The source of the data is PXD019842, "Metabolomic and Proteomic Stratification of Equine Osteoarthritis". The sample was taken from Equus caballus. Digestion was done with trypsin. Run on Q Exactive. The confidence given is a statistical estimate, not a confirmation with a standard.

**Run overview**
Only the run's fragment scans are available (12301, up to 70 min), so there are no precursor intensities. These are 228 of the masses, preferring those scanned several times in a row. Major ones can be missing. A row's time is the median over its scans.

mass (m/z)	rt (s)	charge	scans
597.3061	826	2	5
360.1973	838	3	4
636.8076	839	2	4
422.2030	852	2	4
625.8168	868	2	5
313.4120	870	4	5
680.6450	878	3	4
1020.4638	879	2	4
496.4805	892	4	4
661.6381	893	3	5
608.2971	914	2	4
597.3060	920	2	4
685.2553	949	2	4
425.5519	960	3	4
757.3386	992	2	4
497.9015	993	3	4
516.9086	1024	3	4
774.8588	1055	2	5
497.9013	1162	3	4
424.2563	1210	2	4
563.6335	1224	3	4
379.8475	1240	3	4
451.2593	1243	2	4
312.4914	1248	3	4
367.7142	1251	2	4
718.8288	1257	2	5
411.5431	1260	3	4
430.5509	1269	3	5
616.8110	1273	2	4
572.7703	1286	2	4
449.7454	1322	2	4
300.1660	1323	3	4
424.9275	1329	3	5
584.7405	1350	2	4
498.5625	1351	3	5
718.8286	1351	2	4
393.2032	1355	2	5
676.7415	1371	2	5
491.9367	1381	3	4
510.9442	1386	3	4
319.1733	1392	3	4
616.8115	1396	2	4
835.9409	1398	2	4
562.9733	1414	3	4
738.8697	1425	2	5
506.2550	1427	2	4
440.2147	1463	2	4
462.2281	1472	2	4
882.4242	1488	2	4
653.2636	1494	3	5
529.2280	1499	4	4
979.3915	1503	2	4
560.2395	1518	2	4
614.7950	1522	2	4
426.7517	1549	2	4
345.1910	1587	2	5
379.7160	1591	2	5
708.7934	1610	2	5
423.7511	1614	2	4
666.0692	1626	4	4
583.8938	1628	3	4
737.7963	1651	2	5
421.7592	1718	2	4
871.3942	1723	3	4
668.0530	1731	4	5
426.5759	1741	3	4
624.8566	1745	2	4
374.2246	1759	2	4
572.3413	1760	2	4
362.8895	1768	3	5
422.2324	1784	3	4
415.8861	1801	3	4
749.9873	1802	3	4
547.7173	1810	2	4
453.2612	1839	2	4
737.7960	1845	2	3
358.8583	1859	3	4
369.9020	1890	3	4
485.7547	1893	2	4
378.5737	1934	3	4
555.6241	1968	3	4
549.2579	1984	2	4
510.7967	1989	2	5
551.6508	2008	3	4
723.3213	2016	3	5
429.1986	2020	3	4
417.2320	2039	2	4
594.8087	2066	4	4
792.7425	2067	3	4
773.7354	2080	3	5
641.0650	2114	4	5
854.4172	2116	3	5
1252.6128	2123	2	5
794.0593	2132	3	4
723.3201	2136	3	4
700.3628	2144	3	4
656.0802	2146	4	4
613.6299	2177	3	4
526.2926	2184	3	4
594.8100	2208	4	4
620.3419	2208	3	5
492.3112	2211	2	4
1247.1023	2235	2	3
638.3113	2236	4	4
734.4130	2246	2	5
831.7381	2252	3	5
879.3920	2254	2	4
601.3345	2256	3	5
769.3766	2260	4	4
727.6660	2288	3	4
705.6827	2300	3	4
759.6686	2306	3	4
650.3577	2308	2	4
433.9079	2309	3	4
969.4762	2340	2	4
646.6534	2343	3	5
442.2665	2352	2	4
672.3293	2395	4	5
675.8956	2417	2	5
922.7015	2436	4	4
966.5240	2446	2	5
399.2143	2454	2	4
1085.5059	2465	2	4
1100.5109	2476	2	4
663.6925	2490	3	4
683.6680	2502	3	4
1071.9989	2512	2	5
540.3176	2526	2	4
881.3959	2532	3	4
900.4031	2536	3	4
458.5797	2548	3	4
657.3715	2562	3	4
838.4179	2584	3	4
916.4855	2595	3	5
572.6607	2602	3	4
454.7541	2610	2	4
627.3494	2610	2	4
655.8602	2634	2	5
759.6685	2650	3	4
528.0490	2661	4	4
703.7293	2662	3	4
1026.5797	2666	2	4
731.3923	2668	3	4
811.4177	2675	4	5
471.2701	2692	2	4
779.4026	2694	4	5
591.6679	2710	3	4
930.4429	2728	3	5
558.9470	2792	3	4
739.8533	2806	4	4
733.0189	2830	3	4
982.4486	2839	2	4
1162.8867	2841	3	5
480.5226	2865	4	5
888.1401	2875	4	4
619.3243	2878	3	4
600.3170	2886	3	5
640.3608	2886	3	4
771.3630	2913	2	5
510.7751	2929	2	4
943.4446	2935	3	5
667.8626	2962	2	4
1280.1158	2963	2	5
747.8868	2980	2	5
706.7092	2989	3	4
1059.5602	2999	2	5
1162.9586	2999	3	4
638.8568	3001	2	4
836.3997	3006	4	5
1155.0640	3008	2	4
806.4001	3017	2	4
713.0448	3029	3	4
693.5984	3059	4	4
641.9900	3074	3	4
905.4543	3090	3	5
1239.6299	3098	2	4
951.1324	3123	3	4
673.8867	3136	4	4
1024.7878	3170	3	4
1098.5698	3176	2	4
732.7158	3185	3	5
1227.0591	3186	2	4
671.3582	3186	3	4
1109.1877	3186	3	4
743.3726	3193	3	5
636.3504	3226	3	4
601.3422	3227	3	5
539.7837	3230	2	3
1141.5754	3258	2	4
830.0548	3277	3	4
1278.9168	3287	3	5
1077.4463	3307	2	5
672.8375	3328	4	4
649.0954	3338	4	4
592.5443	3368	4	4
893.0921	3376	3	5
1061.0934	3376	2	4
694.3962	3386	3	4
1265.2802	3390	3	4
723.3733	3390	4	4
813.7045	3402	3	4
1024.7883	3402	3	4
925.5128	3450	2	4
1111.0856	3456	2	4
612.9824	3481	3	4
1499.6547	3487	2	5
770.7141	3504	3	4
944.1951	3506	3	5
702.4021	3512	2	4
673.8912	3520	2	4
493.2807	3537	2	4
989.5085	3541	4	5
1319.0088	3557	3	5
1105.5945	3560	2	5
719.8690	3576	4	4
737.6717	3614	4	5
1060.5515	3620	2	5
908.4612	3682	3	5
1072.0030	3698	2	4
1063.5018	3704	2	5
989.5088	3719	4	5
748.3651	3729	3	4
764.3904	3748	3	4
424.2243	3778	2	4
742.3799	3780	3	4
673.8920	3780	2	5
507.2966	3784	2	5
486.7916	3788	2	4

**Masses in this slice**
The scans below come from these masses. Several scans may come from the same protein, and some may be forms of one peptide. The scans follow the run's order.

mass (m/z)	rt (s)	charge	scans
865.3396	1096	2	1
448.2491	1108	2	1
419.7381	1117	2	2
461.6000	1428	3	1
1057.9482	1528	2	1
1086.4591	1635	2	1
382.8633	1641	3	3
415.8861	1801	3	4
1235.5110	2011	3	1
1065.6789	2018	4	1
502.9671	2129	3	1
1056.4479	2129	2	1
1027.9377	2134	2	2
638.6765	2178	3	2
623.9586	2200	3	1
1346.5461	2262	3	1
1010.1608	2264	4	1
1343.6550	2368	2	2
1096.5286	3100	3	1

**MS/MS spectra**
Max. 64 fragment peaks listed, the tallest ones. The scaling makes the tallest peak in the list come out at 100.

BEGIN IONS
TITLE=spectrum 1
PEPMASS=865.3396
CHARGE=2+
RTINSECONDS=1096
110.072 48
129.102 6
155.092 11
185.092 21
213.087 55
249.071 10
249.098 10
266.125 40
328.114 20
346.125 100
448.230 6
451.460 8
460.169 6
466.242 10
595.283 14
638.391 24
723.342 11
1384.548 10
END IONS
Possible sequences:
- HQTVEQNTDGC(+57.02)NPDD - 0.99
Identified fragments: 110.072 is imm H; 185.092 is int(PD-CO); 213.087 is int(PD); 249.071 is y2; 249.098 is b2-NH3; 266.125 is b2; 328.114 is y3-H2O; 346.125 is y3; 448.230 is b4-H2O; 460.169 is y4; 466.242 is b4; 595.283 is b5; 723.342 is b6; 1384.548 is b12

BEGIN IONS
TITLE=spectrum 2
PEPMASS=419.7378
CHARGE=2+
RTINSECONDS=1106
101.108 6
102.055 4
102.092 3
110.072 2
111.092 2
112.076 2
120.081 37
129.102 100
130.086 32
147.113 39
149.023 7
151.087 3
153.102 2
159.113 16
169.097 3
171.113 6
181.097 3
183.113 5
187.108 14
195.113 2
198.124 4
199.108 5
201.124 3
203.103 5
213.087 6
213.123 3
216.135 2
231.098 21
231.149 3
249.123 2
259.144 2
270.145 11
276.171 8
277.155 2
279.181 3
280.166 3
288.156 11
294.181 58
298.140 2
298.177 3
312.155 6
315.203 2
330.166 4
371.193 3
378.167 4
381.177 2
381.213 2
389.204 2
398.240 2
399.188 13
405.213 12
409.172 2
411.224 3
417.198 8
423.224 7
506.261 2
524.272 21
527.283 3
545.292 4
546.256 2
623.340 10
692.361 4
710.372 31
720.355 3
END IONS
Possible sequences:
- KSVTEFK - 0.99
Identified fragments: 101.108 is a1; 102.055 is imm E; 120.081 is imm F; 129.102 is y1-H2O; 130.086 is y1-NH3; 147.113 is y1; 159.113 is int(SV-CO); 169.097 is int(SV-H2O); 183.113 is int(VT-H2O); 187.108 is int(SV); 198.124 is b2-H2O; 199.108 is b2-NH3; 201.124 is int(VT); 203.103 is int(TE-CO); 213.087 is int(TE-H2O); 216.135 is b2; 231.098 is int(TE); 270.145 is int(SVT-H2O); 276.171 is y2-H2O; 277.155 is y2-NH3; 288.156 is int(SVT); 294.181 is y2; 298.177 is b3-NH3; 312.155 is int(VTE-H2O); 315.203 is b3; 330.166 is int(VTE); 378.167 is int(TEF); 398.240 is b4-H2O; 405.213 is y3-H2O; 411.224 is precursor-NH3 2+; 417.198 is int(SVTE); 423.224 is y3; 506.261 is y4-H2O; 524.272 is y4; 527.283 is b5-H2O; 545.292 is b5; 623.340 is y5; 692.361 is b6; 710.372 is y6

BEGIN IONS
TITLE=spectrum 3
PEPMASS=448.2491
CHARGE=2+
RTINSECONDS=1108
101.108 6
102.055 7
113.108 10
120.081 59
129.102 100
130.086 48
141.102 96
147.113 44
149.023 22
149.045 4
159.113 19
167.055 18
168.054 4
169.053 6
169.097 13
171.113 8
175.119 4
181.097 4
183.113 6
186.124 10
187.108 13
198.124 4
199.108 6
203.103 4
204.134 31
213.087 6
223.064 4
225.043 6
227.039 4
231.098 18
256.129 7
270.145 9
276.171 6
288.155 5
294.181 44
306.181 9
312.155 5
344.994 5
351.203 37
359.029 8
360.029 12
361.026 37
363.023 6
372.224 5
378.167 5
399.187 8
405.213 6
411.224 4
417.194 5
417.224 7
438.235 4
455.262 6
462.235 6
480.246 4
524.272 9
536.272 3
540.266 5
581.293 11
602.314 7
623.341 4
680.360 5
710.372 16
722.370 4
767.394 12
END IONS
Against scan 2, the neutral mass is about 57.02 Da heavier. Recurring here: that scan's y1, y2, y4, y5 and y6. Moved by the same mass: scan 2's b3 to 372.224, b5 to 602.314.
Possible sequences:
- (+57.02)-KSVTEFK - 0.55
- K(+57.02)SVTEFK - 0.30
Identified fragments, taking the likeliest candidate: 101.108 is imm K; 102.055 is imm E; 120.081 is imm F; 129.102 is y1-H2O; 130.086 is y1-NH3; 147.113 is y1; 186.124 is b1; 256.129 is b2-NH3; 270.145 is int(SVT-H2O); 276.171 is y2-H2O; 288.155 is int(SVT); 294.181 is y2; 372.224 is b3; 378.167 is int(TEF); 405.213 is y3-H2O; 455.262 is b4-H2O; 524.272 is y4; 602.314 is b5; 623.341 is y5; 710.372 is y6

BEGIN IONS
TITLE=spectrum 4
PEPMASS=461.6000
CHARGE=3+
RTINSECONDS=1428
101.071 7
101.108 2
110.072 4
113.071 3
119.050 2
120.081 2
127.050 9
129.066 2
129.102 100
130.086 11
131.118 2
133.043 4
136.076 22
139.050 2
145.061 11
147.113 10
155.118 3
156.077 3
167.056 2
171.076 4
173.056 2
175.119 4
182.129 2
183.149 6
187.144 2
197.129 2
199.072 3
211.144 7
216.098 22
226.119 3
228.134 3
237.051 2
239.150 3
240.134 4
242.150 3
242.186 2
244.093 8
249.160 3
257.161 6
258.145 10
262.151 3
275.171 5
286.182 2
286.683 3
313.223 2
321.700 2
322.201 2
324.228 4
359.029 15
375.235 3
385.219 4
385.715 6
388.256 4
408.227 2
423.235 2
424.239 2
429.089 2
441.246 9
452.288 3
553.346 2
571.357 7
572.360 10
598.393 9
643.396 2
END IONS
Possible sequences: none found

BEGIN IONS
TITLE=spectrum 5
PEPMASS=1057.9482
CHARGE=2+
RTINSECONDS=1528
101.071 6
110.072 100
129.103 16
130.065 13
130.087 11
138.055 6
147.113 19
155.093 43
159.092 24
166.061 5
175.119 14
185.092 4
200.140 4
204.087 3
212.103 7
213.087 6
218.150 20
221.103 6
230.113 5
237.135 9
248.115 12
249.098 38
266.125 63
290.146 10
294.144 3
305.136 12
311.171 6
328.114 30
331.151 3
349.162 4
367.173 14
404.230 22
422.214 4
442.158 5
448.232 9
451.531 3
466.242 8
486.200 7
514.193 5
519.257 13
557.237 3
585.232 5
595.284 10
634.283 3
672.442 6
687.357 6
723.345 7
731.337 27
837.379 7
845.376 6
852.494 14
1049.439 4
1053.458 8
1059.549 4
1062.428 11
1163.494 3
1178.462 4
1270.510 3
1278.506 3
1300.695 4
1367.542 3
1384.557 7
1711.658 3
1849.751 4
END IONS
Compared with scan 1, this peptide measures about 385.22 Da heavier. Recurring here: that scan's b2, b4, b5, b6 and b12. Shifted by that mass: that scan's y2 to 634.283 (y5 here), y3 to 731.337 (y6 here), y4 to 845.376 (y7 here).
Possible sequences:
- HQTVEQNTDGC(+57.02)NPDDWAK - 0.99
Identified fragments: 101.071 is imm Q; 110.072 is imm H; 129.103 is y1-H2O; 130.087 is y1-NH3; 147.113 is y1; 159.092 is imm W; 185.092 is int(PD-CO); 200.140 is y2-H2O; 212.103 is int(NP); 213.087 is int(PD); 218.150 is y2; 230.113 is int(QT); 248.115 is b2-H2O; 249.098 is b2-NH3; 266.125 is b2; 328.114 is int(PDD); 349.162 is b3-H2O; 367.173 is b3; 404.230 is y3; 442.158 is int(NPDD); 448.232 is b4-H2O; 466.242 is b4; 514.193 is int(PDDW); 519.257 is y4; 585.232 is int(PDDWA); 595.284 is b5; 634.283 is y5; 723.345 is b6; 731.337 is y6; 837.379 is b7; 845.376 is y7; 1049.439 is precursor-NH3 2+; 1053.458 is b9; 1062.428 is y9; 1270.510 is b11; 1278.506 is y11; 1384.557 is b12; 1711.658 is b15; 1849.751 is y16

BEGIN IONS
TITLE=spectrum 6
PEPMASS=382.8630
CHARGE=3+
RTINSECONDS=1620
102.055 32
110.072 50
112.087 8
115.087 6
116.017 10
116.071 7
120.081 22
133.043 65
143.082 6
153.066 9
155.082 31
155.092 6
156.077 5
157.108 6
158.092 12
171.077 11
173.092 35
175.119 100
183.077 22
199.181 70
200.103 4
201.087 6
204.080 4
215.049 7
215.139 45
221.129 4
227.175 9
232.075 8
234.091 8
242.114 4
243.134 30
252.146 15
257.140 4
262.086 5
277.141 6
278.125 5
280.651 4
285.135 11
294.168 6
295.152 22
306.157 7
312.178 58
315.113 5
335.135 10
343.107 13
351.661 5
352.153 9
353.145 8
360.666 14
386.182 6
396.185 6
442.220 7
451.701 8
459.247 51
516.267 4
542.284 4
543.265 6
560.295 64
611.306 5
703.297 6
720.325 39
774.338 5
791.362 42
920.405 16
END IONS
Possible sequences:
- LLEAC(+57.02)TFHR - 0.99
Identified fragments: 102.055 is imm E; 110.072 is imm H; 112.087 is imm R-NH3; 120.081 is imm F; 133.043 is imm C(cam); 157.108 is y1-H2O; 158.092 is y1-NH3; 173.092 is int(EA-CO); 175.119 is y1; 183.077 is int(EA-H2O); 199.181 is a2; 201.087 is int(EA); 204.080 is int(AC(+57.02)-CO); 215.139 is int(LE-CO); 227.175 is b2; 232.075 is int(AC(+57.02)); 234.091 is int(C(+57.02)T-CO); 243.134 is int(LE); 257.140 is int(FH-CO); 262.086 is int(C(+57.02)T); 280.651 is y4 2+; 285.135 is int(FH); 294.168 is y2-H2O; 295.152 is y2-NH3; 312.178 is y2; 351.661 is y5-H2O 2+; 352.153 is y5-NH3 2+; 360.666 is y5 2+; 386.182 is int(TFH); 396.185 is y6 2+; 442.220 is y3-NH3; 451.701 is y7-H2O 2+; 459.247 is y3; 542.284 is y4-H2O; 543.265 is y4-NH3; 560.295 is y4; 703.297 is y5-NH3; 720.325 is y5; 774.338 is y6-NH3; 791.362 is y6; 920.405 is y7

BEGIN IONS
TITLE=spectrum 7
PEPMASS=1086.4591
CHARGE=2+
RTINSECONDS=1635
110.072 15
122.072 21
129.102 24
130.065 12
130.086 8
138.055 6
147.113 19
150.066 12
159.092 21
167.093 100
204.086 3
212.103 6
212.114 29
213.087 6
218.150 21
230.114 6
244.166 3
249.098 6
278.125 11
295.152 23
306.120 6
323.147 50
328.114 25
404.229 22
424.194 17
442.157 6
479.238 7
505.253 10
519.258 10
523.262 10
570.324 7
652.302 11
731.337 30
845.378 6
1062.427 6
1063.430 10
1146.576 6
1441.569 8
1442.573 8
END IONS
Possible sequences:
- (+57.02)-HQTVEQNTDGC(+57.02)NPDDWAK - 0.40
- H(+57.02)QTVEQNTDGC(+57.02)NPDDWAK - 0.35
Identified fragments, taking the likeliest candidate: 110.072 is imm H; 129.102 is y1-H2O; 130.086 is y1-NH3; 147.113 is y1; 159.092 is imm W; 167.093 is a1; 212.103 is int(NP); 213.087 is int(PD); 218.150 is y2; 230.114 is int(QT); 295.152 is a2; 306.120 is b2-NH3; 323.147 is b2; 328.114 is int(PDD); 404.229 is y3; 424.194 is b3; 442.157 is int(NPDD); 505.253 is b4-H2O; 519.258 is y4; 523.262 is b4; 652.302 is b5; 731.337 is y6; 845.378 is y7; 1062.427 is y9; 1441.569 is b12; 1442.573 is b12 13C

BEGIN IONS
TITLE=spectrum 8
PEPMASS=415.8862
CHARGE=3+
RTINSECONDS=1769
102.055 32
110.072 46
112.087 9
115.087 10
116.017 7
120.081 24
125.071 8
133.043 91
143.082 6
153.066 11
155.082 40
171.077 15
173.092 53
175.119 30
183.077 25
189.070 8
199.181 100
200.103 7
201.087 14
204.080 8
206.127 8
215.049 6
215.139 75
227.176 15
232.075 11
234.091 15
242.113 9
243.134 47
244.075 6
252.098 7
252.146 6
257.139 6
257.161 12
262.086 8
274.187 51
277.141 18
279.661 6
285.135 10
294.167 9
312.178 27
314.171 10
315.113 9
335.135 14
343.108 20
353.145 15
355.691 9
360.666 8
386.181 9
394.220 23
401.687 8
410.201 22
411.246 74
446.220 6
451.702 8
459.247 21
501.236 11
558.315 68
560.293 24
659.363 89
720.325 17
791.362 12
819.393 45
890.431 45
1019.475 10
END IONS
Relative to scan 6, this peptide measures about 99.07 Da heavier. The peaks in common include that scan's b2. Shifted by that mass: scan 6's y1 to 274.187 (y2 here), y2 to 411.246 (y3 here), y3 to 558.315 (y4 here), y4 to 659.363 (y5 here), y5 to 819.393 (y6 here).
Possible sequences:
- LLEAC(+57.02)TFHRV - 0.99
Identified fragments: 102.055 is imm E; 110.072 is imm H; 112.087 is imm R-NH3; 120.081 is imm F; 133.043 is imm C(cam); 173.092 is int(EA-CO); 183.077 is int(EA-H2O); 199.181 is a2; 201.087 is int(EA); 204.080 is int(AC(+57.02)-CO); 206.127 is y3 2+; 215.139 is int(LE-CO); 227.176 is b2; 232.075 is int(AC(+57.02)); 234.091 is int(C(+57.02)T-CO); 243.134 is int(LE); 244.075 is int(C(+57.02)T-H2O); 257.139 is int(FH-CO); 257.161 is y2-NH3; 262.086 is int(C(+57.02)T); 274.187 is y2; 279.661 is y4 2+; 285.135 is int(FH); 294.167 is int(HR); 314.171 is int(LEA); 386.181 is int(TFH); 394.220 is y3-NH3; 401.687 is y6-NH3 2+; 410.201 is y6 2+; 411.246 is y3; 501.236 is y8-H2O 2+; 558.315 is y4; 659.363 is y5; 819.393 is y6; 890.431 is y7; 1019.475 is y8

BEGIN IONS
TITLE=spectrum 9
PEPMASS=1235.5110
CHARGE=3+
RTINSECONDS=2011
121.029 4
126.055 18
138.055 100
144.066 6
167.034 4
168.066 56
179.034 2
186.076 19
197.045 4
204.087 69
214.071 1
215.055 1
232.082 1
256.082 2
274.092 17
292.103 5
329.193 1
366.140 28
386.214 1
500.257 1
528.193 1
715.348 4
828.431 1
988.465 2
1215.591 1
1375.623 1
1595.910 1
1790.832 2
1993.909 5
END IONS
Possible sequences:
- NSTLC(+57.02)NLC(+57.02)IGSANGPGR, carrying an N-glycan of composition HexNAc4Hex5NeuAc1 (+1913.677 Da) at an undetermined site - 0.90
Identified fragments: 138.055 is HexNAc fragment oxonium; 144.066 is HexNAc fragment oxonium; 168.066 is HexNAc-2H2O oxonium; 186.076 is HexNAc-H2O oxonium; 204.087 is HexNAc oxonium; 274.092 is NeuAc-H2O oxonium; 292.103 is NeuAc oxonium; 329.193 is y3; 366.140 is HexHexNAc oxonium; 386.214 is y4; 500.257 is y5; 528.193 is Hex2HexNAc oxonium; 715.348 is y8; 828.431 is y9; 988.465 is y10; 1215.591 is y12; 1375.623 is y13; 1790.832 is Y0; 1993.909 is Y1

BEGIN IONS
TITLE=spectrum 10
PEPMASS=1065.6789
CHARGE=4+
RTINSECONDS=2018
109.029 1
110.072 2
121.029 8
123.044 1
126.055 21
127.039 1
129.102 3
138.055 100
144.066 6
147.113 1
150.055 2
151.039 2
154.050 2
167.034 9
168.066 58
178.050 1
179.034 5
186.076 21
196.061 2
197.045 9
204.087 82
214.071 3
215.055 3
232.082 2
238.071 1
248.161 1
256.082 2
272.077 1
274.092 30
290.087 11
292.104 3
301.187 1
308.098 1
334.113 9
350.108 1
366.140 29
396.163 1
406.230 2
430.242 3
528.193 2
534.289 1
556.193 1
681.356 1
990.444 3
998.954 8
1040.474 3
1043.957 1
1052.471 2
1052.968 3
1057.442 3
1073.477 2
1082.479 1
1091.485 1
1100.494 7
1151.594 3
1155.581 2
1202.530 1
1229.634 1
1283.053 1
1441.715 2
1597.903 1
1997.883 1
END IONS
Possible sequences:
- N(+2261.79)GSHC(+57.02)PDKFC(+57.02)LFQSATK selected as M+1 - 0.90
Identified fragments: 110.072 is imm H; 129.102 is y1-H2O; 138.055 is HexNAc fragment oxonium; 144.066 is HexNAc fragment oxonium; 147.113 is y1; 168.066 is HexNAc-2H2O oxonium; 186.076 is HexNAc-H2O oxonium; 204.087 is HexNAc oxonium; 248.161 is y2; 274.092 is NeuAc-H2O oxonium; 290.087 is NeuGc-H2O oxonium; 292.104 is NeuAc oxonium; 301.187 is y3-H2O; 308.098 is NeuGc oxonium; 366.140 is HexHexNAc oxonium; 396.163 is b4; 406.230 is y4; 528.193 is Hex2HexNAc oxonium; 534.289 is y5; 556.193 is b5; 681.356 is y6; 998.954 is Y0 2+; 1100.494 is Y1 2+; 1229.634 is y10; 1283.053 is Y3 2+; 1441.715 is y12

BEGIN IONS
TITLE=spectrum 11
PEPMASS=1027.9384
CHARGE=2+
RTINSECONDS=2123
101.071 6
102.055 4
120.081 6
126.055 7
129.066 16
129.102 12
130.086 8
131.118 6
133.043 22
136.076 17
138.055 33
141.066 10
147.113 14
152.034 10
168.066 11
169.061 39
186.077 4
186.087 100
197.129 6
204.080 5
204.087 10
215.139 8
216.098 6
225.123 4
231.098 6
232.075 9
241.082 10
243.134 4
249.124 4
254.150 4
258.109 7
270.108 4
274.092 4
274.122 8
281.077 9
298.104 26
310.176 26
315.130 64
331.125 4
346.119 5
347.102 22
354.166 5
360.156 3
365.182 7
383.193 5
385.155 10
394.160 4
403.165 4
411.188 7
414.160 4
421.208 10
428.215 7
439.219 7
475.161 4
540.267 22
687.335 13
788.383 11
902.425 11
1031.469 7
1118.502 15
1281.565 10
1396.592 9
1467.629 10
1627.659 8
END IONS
Possible sequences:
- GQELC(+57.02)ADYSENTFTEYK - 0.99
Identified fragments: 101.071 is imm Q; 102.055 is imm E; 120.081 is imm F; 129.102 is y1-H2O; 130.086 is y1-NH3; 133.043 is imm C(cam); 136.076 is imm Y; 147.113 is y1; 169.061 is b2-NH3; 186.087 is b2; 204.080 is int(C(+57.02)A-CO); 215.139 is int(EL-CO); 216.098 is int(NT); 225.123 is int(EL-H2O); 231.098 is int(TE); 232.075 is int(C(+57.02)A); 243.134 is int(EL); 249.124 is int(TF); 258.109 is int(QE); 274.122 is int(LC(+57.02)); 298.104 is b3-NH3; 310.176 is y2; 315.130 is b3; 331.125 is int(SEN); 347.102 is int(C(+57.02)AD); 385.155 is int(ELC(+57.02)-H2O); 394.160 is int(TEY); 403.165 is int(ELC(+57.02)); 411.188 is b4-NH3; 421.208 is y3-H2O; 428.215 is b4; 439.219 is y3; 540.267 is y4; 687.335 is y5; 788.383 is y6; 902.425 is y7; 1031.469 is y8; 1118.502 is y9; 1281.565 is y10; 1396.592 is y11; 1467.629 is y12; 1627.659 is y13

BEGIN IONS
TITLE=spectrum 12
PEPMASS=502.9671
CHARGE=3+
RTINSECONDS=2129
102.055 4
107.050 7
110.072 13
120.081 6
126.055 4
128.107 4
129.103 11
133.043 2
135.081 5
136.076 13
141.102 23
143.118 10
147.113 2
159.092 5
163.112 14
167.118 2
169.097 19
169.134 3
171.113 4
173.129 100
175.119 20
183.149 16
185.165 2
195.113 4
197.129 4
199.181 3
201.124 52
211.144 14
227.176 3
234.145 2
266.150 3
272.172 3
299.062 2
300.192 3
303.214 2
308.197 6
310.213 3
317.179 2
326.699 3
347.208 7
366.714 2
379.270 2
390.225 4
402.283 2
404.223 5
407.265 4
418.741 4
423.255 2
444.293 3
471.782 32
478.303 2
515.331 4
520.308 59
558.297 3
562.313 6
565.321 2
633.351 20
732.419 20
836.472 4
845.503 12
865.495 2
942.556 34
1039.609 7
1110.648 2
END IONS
Possible sequences:
- SIVPAPPLVAC(+57.02)VKR - 0.99
Identified fragments: 133.043 is imm C(cam); 141.102 is int(PA-CO); 143.118 is int(VA-CO); 167.118 is int(PP-CO); 169.097 is int(PA); 169.134 is int(VP-CO); 171.113 is int(VA); 173.129 is a2; 175.119 is y1; 183.149 is int(PL-CO); 195.113 is int(PP); 197.129 is int(VP); 201.124 is b2; 211.144 is int(PL); 266.150 is int(PAP); 300.192 is b3; 303.214 is y2; 308.197 is int(PPL); 310.213 is int(IVP); 317.179 is y5 2+; 366.714 is y6 2+; 402.283 is y3; 407.265 is int(PPLV); 423.255 is y7 2+; 471.782 is y8 2+; 478.303 is int(PPLVA); 520.308 is y9 2+; 562.313 is y4; 633.351 is y5; 732.419 is y6; 845.503 is y7; 942.556 is y8; 1039.609 is y9; 1110.648 is y10

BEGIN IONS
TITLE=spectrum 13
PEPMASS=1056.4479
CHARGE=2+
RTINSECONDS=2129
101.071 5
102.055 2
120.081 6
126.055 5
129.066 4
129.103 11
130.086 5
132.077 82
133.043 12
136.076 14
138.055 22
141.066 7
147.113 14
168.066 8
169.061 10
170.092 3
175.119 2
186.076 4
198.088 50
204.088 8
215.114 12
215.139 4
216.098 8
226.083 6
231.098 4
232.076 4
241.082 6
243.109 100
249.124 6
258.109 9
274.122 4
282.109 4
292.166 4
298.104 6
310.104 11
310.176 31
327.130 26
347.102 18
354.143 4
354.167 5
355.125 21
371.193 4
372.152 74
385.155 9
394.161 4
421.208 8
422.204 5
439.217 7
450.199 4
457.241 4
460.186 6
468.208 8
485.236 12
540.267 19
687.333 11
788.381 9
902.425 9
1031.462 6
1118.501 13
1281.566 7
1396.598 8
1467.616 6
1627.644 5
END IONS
Relative to scan 11, the neutral mass is about 57.02 Da heavier. The peaks in common include scan 11's y5, y6, y7, y8, y9, y10, y11 and y12. Moved by the same mass: that scan's b2 to 243.109, b3 to 372.152, b4 to 485.236.
Possible sequences:
- (+57.02)-GQELC(+57.02)ADYSENTFTEYK - 0.60
Identified fragments: 101.071 is imm Q; 102.055 is imm E; 120.081 is imm F; 129.103 is y1-H2O; 130.086 is y1-NH3; 133.043 is imm C(cam); 136.076 is imm Y; 147.113 is y1; 198.088 is int(NT-H2O); 215.114 is a2; 216.098 is int(NT); 226.083 is b2-NH3; 231.098 is int(TE); 232.076 is int(C(+57.02)A); 243.109 is b2; 249.124 is int(TF); 258.109 is int(QE); 274.122 is int(LC(+57.02)); 292.166 is y2-H2O; 310.176 is y2; 347.102 is int(C(+57.02)AD); 354.143 is b3-H2O; 355.125 is b3-NH3; 371.193 is int(QEL); 372.152 is b3; 394.161 is int(TEY); 421.208 is y3-H2O; 439.217 is y3; 457.241 is a4; 460.186 is int(LC(+57.02)AD); 468.208 is b4-NH3; 485.236 is b4; 540.267 is y4; 687.333 is y5; 788.381 is y6; 902.425 is y7; 1031.462 is y8; 1118.501 is y9; 1281.566 is y10; 1396.598 is y11; 1467.616 is y12

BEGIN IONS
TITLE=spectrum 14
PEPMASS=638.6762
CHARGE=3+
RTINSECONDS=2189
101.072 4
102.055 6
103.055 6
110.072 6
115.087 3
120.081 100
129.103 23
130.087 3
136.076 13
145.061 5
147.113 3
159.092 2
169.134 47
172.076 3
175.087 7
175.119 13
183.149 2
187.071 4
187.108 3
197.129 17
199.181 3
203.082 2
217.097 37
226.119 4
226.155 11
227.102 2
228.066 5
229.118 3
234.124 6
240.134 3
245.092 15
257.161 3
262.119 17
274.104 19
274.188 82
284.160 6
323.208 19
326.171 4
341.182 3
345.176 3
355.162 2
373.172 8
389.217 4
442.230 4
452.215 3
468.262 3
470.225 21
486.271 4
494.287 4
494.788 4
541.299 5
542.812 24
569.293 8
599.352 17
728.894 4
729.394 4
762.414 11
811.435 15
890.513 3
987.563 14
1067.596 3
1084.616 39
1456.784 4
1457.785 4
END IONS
Possible sequences:
- FNPVSGEVPPKYPLDVR - 0.99
Identified fragments: 102.055 is imm E; 120.081 is imm F; 136.076 is imm Y; 145.061 is int(SG); 169.134 is int(PV-CO); 175.119 is y1; 187.071 is int(GE); 187.108 is int(VS); 197.129 is int(PV); 226.155 is int(PK); 229.118 is int(EV); 234.124 is a2; 245.092 is b2-NH3; 257.161 is y2-NH3; 262.119 is b2; 274.104 is int(SGE); 274.188 is y2; 284.160 is int(PVS); 323.208 is int(PPK); 326.171 is int(EVP); 341.182 is int(PVSG); 373.172 is int(VSGE); 389.217 is y3; 470.225 is int(PVSGE); 486.271 is int(PPKY); 494.287 is y8 2+; 494.788 is y8 2+ 13C; 542.812 is y9 2+; 569.293 is int(PVSGEV); 599.352 is y5; 728.894 is y13 2+; 729.394 is y13 2+ 13C; 762.414 is y6; 890.513 is y7; 987.563 is y8; 1067.596 is y9-NH3; 1084.616 is y9; 1456.784 is y13; 1457.785 is y13 13C

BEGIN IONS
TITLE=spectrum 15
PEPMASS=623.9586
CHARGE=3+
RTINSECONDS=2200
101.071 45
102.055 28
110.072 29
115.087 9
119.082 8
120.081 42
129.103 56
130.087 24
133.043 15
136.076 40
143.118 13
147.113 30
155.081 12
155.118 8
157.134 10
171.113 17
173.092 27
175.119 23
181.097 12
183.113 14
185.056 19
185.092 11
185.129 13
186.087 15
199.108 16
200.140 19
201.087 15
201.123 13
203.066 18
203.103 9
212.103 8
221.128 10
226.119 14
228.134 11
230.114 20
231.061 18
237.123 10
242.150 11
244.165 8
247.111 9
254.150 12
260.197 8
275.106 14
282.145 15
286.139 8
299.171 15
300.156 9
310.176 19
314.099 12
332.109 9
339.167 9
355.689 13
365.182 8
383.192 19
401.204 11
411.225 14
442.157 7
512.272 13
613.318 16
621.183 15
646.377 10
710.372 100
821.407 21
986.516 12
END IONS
Possible sequences:
- DDTEC(+57.02)LANLQPTTTYK - 0.98
Identified fragments: 101.071 is imm Q; 102.055 is imm E; 129.103 is y1-H2O; 130.087 is y1-NH3; 133.043 is imm C(cam); 136.076 is imm Y; 147.113 is y1; 203.066 is a2; 231.061 is b2; 282.145 is int(PTT-H2O); 299.171 is int(LAN); 300.156 is int(PTT); 310.176 is y2; 314.099 is b3-H2O; 332.109 is b3; 355.689 is y6 2+; 401.204 is int(PTTT); 411.225 is y3; 512.272 is y4; 613.318 is y5; 621.183 is b5; 710.372 is y6; 821.407 is y7-NH3

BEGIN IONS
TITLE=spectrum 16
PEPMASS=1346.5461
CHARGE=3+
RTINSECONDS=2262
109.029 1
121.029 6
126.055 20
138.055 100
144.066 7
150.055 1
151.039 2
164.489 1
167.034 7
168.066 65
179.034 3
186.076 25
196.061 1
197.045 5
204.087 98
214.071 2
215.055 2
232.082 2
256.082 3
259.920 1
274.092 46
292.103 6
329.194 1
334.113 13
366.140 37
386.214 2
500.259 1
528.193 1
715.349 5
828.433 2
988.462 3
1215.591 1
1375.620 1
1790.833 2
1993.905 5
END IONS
Possible sequences: no confident match

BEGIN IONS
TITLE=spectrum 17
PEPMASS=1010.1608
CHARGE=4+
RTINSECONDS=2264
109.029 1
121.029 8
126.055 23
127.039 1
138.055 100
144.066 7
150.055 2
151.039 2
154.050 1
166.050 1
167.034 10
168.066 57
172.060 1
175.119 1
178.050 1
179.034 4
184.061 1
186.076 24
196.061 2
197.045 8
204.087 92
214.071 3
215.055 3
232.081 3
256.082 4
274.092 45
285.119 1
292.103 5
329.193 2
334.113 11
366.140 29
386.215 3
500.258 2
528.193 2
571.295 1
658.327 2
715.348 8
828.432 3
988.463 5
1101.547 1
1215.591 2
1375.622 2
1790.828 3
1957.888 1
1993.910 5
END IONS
Possible sequences: no peptide assigned

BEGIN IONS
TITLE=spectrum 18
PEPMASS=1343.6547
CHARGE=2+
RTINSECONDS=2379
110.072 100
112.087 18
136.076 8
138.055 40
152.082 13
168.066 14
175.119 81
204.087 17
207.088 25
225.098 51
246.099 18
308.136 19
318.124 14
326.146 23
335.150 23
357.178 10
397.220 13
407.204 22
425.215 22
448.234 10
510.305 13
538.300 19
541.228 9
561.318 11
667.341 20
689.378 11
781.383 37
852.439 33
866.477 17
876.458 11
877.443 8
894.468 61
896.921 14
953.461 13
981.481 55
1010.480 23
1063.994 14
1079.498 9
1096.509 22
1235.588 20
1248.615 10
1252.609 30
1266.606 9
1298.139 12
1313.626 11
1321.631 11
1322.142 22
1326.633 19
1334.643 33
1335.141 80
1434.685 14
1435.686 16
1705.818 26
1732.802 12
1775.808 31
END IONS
Possible sequences:
- HSTVLENLPQEADRDEYQLLC(+57.02)R - 0.99
Identified fragments: 110.072 is imm H; 112.087 is imm R-NH3; 136.076 is imm Y; 175.119 is y1; 207.088 is b2-H2O; 225.098 is b2; 308.136 is b3-H2O; 318.124 is y2-NH3; 326.146 is b3; 335.150 is y2; 357.178 is int(LEN); 397.220 is a4; 407.204 is b4-H2O; 425.215 is b4; 448.234 is y3; 510.305 is a5; 538.300 is b5; 541.228 is int(PQEAD); 561.318 is y4; 667.341 is b6; 689.378 is y5; 781.383 is b7; 852.439 is y6; 866.477 is a8; 876.458 is b8-H2O; 877.443 is b8-NH3; 894.468 is b8; 896.921 is y14 2+; 953.461 is y15 2+; 981.481 is y7; 1010.480 is y16 2+; 1096.509 is y8; 1235.588 is y9-NH3; 1248.615 is b11; 1252.609 is y9; 1266.606 is y21-NH3 2+; 1334.643 is precursor-H2O 2+; 1335.141 is precursor-NH3 2+; 1434.685 is b13; 1435.686 is b13 13C; 1705.818 is b15; 1775.808 is y14-NH3

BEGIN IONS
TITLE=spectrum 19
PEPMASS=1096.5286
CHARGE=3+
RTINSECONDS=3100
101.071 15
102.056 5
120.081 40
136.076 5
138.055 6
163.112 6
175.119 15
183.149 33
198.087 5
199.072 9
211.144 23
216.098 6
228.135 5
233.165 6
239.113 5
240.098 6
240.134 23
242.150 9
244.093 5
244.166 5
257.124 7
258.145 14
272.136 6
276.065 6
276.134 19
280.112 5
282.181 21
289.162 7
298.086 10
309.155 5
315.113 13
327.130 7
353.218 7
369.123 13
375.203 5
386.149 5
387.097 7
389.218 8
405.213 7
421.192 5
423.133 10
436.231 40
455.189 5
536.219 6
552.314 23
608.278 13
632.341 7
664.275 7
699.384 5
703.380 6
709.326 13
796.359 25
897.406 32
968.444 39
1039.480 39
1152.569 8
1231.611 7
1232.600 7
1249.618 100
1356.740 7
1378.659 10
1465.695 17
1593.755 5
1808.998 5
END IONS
Possible sequences:
- GSLFQVASLQDC(+57.02)FLQQSEPLAATSTGDFNR - 0.99
Identified fragments: 101.071 is imm Q; 102.056 is imm E; 120.081 is imm F; 175.119 is y1; 183.149 is int(PL-CO); 198.087 is int(QS-H2O); 211.144 is int(PL); 216.098 is int(QS); 228.135 is int(QV); 240.134 is b3-H2O; 242.150 is int(LQ); 244.093 is int(QD); 257.124 is int(QQ); 258.145 is b3; 272.136 is y2-NH3; 276.065 is int(DC(+57.02)); 276.134 is y4 2+; 282.181 is int(PLA); 289.162 is y2; 353.218 is int(PLAA); 375.203 is int(FQV); 389.218 is int(LFQ); 405.213 is b4; 421.192 is int(C(+57.02)FL); 423.133 is int(DC(+57.02)F); 436.231 is y3; 536.219 is int(DC(+57.02)FL); 608.278 is y5; 632.341 is b6; 703.380 is b7; 709.326 is y6; 796.359 is y7; 897.406 is y8; 968.444 is y9; 1039.480 is y10; 1152.569 is y11; 1231.611 is y12-H2O; 1232.600 is y12-NH3; 1249.618 is y12; 1378.659 is y13; 1465.695 is y14; 1593.755 is y15

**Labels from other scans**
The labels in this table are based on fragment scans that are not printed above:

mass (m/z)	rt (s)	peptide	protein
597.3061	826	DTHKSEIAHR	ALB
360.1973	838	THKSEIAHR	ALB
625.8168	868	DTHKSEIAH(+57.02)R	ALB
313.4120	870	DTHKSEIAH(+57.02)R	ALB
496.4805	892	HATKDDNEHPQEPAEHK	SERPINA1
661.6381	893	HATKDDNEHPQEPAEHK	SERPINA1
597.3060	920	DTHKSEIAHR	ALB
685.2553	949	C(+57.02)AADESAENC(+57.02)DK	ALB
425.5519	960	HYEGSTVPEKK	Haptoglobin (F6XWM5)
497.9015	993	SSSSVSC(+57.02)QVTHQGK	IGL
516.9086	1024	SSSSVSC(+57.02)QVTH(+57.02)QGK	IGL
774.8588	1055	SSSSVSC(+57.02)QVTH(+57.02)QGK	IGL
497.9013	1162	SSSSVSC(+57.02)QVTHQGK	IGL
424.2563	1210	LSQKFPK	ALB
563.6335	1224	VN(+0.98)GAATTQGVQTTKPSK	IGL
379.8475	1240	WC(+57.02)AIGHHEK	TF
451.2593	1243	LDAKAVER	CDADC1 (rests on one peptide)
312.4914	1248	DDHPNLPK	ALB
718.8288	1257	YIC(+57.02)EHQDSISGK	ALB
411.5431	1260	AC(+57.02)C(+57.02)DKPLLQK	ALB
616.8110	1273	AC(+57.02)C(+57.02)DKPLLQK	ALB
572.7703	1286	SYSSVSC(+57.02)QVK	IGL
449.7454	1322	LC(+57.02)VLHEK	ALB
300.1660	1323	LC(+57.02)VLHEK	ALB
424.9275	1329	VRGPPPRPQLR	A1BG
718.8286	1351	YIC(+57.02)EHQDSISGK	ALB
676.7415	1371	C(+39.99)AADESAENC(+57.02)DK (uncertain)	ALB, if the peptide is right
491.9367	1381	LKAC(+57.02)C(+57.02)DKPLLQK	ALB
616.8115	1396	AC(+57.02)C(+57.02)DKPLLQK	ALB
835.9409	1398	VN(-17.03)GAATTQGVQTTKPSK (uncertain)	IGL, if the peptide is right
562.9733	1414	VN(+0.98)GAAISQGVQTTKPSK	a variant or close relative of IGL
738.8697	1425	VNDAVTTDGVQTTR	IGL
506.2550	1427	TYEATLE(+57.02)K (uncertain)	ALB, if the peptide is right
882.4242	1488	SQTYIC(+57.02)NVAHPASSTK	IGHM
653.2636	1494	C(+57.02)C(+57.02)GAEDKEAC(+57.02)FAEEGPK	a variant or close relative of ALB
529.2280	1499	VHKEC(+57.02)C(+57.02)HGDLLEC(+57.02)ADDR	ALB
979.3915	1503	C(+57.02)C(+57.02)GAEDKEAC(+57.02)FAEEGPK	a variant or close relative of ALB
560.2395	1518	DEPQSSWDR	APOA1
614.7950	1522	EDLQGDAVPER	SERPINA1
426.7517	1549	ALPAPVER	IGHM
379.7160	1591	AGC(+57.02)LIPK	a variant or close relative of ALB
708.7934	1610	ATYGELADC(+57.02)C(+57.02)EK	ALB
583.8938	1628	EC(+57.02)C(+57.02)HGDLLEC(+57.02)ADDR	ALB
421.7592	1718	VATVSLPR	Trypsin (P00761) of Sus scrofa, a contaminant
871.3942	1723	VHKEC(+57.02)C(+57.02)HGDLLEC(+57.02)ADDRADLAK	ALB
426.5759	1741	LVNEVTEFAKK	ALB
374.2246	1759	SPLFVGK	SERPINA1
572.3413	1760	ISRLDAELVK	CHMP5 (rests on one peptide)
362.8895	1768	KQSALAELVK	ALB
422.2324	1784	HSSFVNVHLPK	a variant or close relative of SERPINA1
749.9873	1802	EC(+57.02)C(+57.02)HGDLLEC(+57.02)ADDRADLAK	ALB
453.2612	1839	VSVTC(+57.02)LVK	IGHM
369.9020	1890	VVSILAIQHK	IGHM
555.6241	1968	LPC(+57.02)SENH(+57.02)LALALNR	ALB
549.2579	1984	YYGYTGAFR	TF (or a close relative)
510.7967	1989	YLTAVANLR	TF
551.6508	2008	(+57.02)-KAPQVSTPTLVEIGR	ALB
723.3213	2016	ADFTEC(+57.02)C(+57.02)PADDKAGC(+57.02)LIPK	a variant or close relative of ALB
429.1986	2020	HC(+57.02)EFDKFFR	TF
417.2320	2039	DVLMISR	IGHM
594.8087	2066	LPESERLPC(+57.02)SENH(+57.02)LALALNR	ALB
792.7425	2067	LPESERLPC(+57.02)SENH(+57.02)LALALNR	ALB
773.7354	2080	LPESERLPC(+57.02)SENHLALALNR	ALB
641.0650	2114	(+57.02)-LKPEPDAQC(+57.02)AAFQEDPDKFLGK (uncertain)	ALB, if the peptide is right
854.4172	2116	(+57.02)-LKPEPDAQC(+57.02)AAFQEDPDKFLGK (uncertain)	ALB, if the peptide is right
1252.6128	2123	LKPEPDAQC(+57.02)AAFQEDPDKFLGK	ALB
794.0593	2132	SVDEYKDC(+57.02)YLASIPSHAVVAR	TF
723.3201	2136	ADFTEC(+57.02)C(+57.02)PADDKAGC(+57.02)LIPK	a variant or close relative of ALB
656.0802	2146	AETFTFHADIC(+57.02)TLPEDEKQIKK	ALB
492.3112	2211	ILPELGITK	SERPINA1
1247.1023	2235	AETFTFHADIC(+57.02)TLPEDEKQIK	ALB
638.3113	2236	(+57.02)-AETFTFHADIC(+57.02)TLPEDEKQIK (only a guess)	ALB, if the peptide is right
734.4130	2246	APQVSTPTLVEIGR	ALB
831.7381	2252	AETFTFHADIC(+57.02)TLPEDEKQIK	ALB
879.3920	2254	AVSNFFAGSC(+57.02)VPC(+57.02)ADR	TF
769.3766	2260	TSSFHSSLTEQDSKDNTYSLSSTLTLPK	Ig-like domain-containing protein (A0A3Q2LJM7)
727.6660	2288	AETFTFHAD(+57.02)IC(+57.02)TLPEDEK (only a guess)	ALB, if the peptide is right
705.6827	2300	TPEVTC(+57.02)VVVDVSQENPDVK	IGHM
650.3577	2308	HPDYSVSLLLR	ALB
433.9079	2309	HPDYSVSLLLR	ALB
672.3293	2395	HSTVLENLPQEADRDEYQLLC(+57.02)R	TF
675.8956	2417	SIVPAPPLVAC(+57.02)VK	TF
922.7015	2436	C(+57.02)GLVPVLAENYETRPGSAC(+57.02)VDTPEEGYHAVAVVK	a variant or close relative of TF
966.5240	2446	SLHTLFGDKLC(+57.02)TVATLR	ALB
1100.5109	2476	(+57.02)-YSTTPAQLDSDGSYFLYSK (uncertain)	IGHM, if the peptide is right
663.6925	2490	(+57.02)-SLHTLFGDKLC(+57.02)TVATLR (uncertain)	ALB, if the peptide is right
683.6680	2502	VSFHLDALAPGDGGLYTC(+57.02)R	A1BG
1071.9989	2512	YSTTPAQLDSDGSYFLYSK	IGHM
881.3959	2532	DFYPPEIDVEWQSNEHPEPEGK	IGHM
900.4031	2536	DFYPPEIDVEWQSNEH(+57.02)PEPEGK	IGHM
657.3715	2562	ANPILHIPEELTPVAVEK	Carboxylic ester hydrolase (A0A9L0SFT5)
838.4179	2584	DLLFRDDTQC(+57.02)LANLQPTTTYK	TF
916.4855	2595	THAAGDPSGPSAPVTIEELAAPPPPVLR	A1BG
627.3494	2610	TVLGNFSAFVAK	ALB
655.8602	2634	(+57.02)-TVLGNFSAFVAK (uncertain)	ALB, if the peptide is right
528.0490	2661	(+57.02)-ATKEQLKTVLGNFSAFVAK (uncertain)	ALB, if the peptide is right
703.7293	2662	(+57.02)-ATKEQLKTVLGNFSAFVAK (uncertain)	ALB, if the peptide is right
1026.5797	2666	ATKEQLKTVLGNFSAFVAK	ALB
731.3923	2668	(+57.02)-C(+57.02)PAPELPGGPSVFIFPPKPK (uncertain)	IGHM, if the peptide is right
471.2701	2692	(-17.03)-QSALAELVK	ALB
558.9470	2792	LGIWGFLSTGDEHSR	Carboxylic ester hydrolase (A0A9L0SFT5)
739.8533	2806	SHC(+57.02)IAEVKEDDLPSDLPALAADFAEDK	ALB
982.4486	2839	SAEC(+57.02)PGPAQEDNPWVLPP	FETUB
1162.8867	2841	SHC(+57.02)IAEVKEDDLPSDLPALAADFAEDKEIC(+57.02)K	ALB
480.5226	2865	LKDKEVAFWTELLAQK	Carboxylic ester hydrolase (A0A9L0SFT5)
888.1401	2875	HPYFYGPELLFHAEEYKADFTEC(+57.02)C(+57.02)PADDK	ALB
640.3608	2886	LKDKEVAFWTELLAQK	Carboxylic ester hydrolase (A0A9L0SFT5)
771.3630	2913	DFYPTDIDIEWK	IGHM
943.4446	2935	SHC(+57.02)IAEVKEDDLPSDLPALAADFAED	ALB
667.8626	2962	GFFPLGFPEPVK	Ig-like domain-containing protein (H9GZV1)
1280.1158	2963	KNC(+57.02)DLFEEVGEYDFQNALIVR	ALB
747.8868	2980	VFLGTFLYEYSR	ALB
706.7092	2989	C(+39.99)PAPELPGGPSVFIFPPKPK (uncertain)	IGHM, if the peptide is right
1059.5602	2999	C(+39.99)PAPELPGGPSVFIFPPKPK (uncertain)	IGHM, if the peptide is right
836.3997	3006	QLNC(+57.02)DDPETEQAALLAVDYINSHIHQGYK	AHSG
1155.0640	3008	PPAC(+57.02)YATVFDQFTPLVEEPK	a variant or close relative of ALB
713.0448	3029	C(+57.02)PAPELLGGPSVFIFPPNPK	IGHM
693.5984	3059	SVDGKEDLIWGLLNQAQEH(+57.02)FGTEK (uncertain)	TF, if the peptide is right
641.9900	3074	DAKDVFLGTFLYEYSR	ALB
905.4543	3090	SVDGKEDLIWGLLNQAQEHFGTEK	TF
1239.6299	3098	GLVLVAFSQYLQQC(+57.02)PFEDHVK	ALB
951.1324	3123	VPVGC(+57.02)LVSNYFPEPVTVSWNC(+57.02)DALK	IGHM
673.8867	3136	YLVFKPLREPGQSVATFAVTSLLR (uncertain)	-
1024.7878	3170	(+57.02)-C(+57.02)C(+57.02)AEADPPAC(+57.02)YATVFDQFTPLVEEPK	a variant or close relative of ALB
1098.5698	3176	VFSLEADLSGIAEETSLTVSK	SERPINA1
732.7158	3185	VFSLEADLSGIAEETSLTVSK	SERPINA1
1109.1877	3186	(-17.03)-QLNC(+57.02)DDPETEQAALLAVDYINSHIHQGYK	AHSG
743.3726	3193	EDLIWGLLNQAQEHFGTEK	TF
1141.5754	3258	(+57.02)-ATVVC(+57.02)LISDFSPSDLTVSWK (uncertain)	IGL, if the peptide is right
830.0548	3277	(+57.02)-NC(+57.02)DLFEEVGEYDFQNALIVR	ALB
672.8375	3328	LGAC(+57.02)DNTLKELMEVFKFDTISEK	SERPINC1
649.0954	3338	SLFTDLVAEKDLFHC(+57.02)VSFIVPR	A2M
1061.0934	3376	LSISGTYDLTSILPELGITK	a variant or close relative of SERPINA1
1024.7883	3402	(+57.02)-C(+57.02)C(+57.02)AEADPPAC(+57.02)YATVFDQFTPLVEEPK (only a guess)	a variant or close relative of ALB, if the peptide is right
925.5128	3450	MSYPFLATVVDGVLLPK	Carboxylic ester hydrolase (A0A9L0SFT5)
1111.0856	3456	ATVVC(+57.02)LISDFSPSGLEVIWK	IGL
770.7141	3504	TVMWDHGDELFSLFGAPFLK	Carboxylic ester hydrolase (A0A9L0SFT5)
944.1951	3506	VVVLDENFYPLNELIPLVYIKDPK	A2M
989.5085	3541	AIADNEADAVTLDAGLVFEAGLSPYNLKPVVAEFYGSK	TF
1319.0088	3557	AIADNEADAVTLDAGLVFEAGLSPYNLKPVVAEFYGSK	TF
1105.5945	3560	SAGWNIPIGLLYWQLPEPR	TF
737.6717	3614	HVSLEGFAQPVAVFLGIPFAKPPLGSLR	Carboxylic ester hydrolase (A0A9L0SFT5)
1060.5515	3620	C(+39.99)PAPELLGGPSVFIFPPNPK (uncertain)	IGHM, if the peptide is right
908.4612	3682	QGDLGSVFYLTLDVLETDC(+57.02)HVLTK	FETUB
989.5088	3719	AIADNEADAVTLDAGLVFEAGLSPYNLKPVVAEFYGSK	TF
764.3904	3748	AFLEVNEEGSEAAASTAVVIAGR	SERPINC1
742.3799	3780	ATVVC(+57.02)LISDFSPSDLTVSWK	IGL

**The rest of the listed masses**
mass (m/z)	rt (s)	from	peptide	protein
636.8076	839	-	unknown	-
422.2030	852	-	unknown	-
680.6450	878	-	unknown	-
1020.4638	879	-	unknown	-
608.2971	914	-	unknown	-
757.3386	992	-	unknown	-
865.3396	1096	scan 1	HQTVEQNTDGC(+57.02)NPDD	a variant or close relative of TF
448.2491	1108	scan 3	(+57.02)-KSVTEFK (site uncertain)	TF
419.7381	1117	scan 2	KSVTEFK	TF
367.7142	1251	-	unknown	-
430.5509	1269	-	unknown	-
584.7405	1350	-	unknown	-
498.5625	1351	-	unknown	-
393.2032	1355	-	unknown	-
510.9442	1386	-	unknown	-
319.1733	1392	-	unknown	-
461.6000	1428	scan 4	unknown	-
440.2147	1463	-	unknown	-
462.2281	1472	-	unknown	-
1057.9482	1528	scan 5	HQTVEQNTDGC(+57.02)NPDDWAK	a variant or close relative of TF
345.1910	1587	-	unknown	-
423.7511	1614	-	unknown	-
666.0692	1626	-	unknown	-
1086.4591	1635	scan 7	(+57.02)-HQTVEQNTDGC(+57.02)NPDDWAK (only a guess)	a variant or close relative of TF, if the peptide is right
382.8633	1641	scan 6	LLEAC(+57.02)TFHR	TF
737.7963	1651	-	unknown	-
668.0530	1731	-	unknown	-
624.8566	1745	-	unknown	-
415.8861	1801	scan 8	LLEAC(+57.02)TFHRV	TF
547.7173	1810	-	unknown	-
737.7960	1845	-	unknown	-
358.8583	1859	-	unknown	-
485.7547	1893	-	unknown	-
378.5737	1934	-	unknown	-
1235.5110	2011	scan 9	NSTLC(+57.02)NLC(+57.02)IGSANGPGR plus an N-glycan of composition HexNAc4Hex5NeuAc1 (+1913.677 Da), site not determined	a variant or close relative of TF
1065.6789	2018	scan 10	N(+2261.79)GSHC(+57.02)PDKFC(+57.02)LFQSATK selected as M+1	TF
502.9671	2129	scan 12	SIVPAPPLVAC(+57.02)VKR	TF
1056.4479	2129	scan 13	(+57.02)-GQELC(+57.02)ADYSENTFTEYK (uncertain)	Vitamin D-binding protein (F6T0P6), if the peptide is right
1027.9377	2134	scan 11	GQELC(+57.02)ADYSENTFTEYK	Vitamin D-binding protein (F6T0P6)
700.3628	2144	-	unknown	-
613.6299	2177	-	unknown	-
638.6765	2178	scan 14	FNPVSGEVPPKYPLDVR	HPX
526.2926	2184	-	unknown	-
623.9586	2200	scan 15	DDTEC(+57.02)LANLQPTTTYK	TF (or a close relative)
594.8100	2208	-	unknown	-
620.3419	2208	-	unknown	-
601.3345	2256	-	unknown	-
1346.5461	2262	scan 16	unknown	-
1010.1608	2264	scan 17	unknown	-
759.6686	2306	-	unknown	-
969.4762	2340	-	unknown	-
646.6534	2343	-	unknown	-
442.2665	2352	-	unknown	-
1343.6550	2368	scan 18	HSTVLENLPQEADRDEYQLLC(+57.02)R	TF
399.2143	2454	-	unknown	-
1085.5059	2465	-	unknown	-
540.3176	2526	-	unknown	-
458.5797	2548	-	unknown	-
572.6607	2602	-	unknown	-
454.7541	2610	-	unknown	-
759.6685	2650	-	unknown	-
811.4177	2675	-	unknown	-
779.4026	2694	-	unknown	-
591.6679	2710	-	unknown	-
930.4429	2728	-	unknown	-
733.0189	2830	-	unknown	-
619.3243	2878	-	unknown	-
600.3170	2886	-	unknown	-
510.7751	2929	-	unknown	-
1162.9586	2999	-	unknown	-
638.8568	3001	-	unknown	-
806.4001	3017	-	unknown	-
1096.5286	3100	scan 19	GSLFQVASLQDC(+57.02)FLQQSEPLAATSTGDFNR	THBS4
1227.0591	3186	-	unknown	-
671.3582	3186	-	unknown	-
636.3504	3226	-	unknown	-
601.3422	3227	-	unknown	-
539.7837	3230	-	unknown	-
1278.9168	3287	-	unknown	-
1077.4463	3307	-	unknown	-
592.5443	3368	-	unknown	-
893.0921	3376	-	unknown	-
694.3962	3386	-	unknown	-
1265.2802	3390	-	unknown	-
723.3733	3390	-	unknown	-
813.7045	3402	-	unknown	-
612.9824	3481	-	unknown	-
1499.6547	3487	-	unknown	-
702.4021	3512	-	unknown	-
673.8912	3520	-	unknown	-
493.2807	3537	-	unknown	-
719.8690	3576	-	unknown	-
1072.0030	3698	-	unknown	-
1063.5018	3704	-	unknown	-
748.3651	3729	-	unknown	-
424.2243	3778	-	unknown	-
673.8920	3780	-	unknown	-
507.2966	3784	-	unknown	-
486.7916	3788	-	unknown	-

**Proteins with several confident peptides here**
- Scans 1, 2, 3, 5, 6, 8, 9, 10, 12, 15 and 18: 10 peptides of Serotransferrin (TF, P27425) or of its close relatives. Scan 7 may belong here too.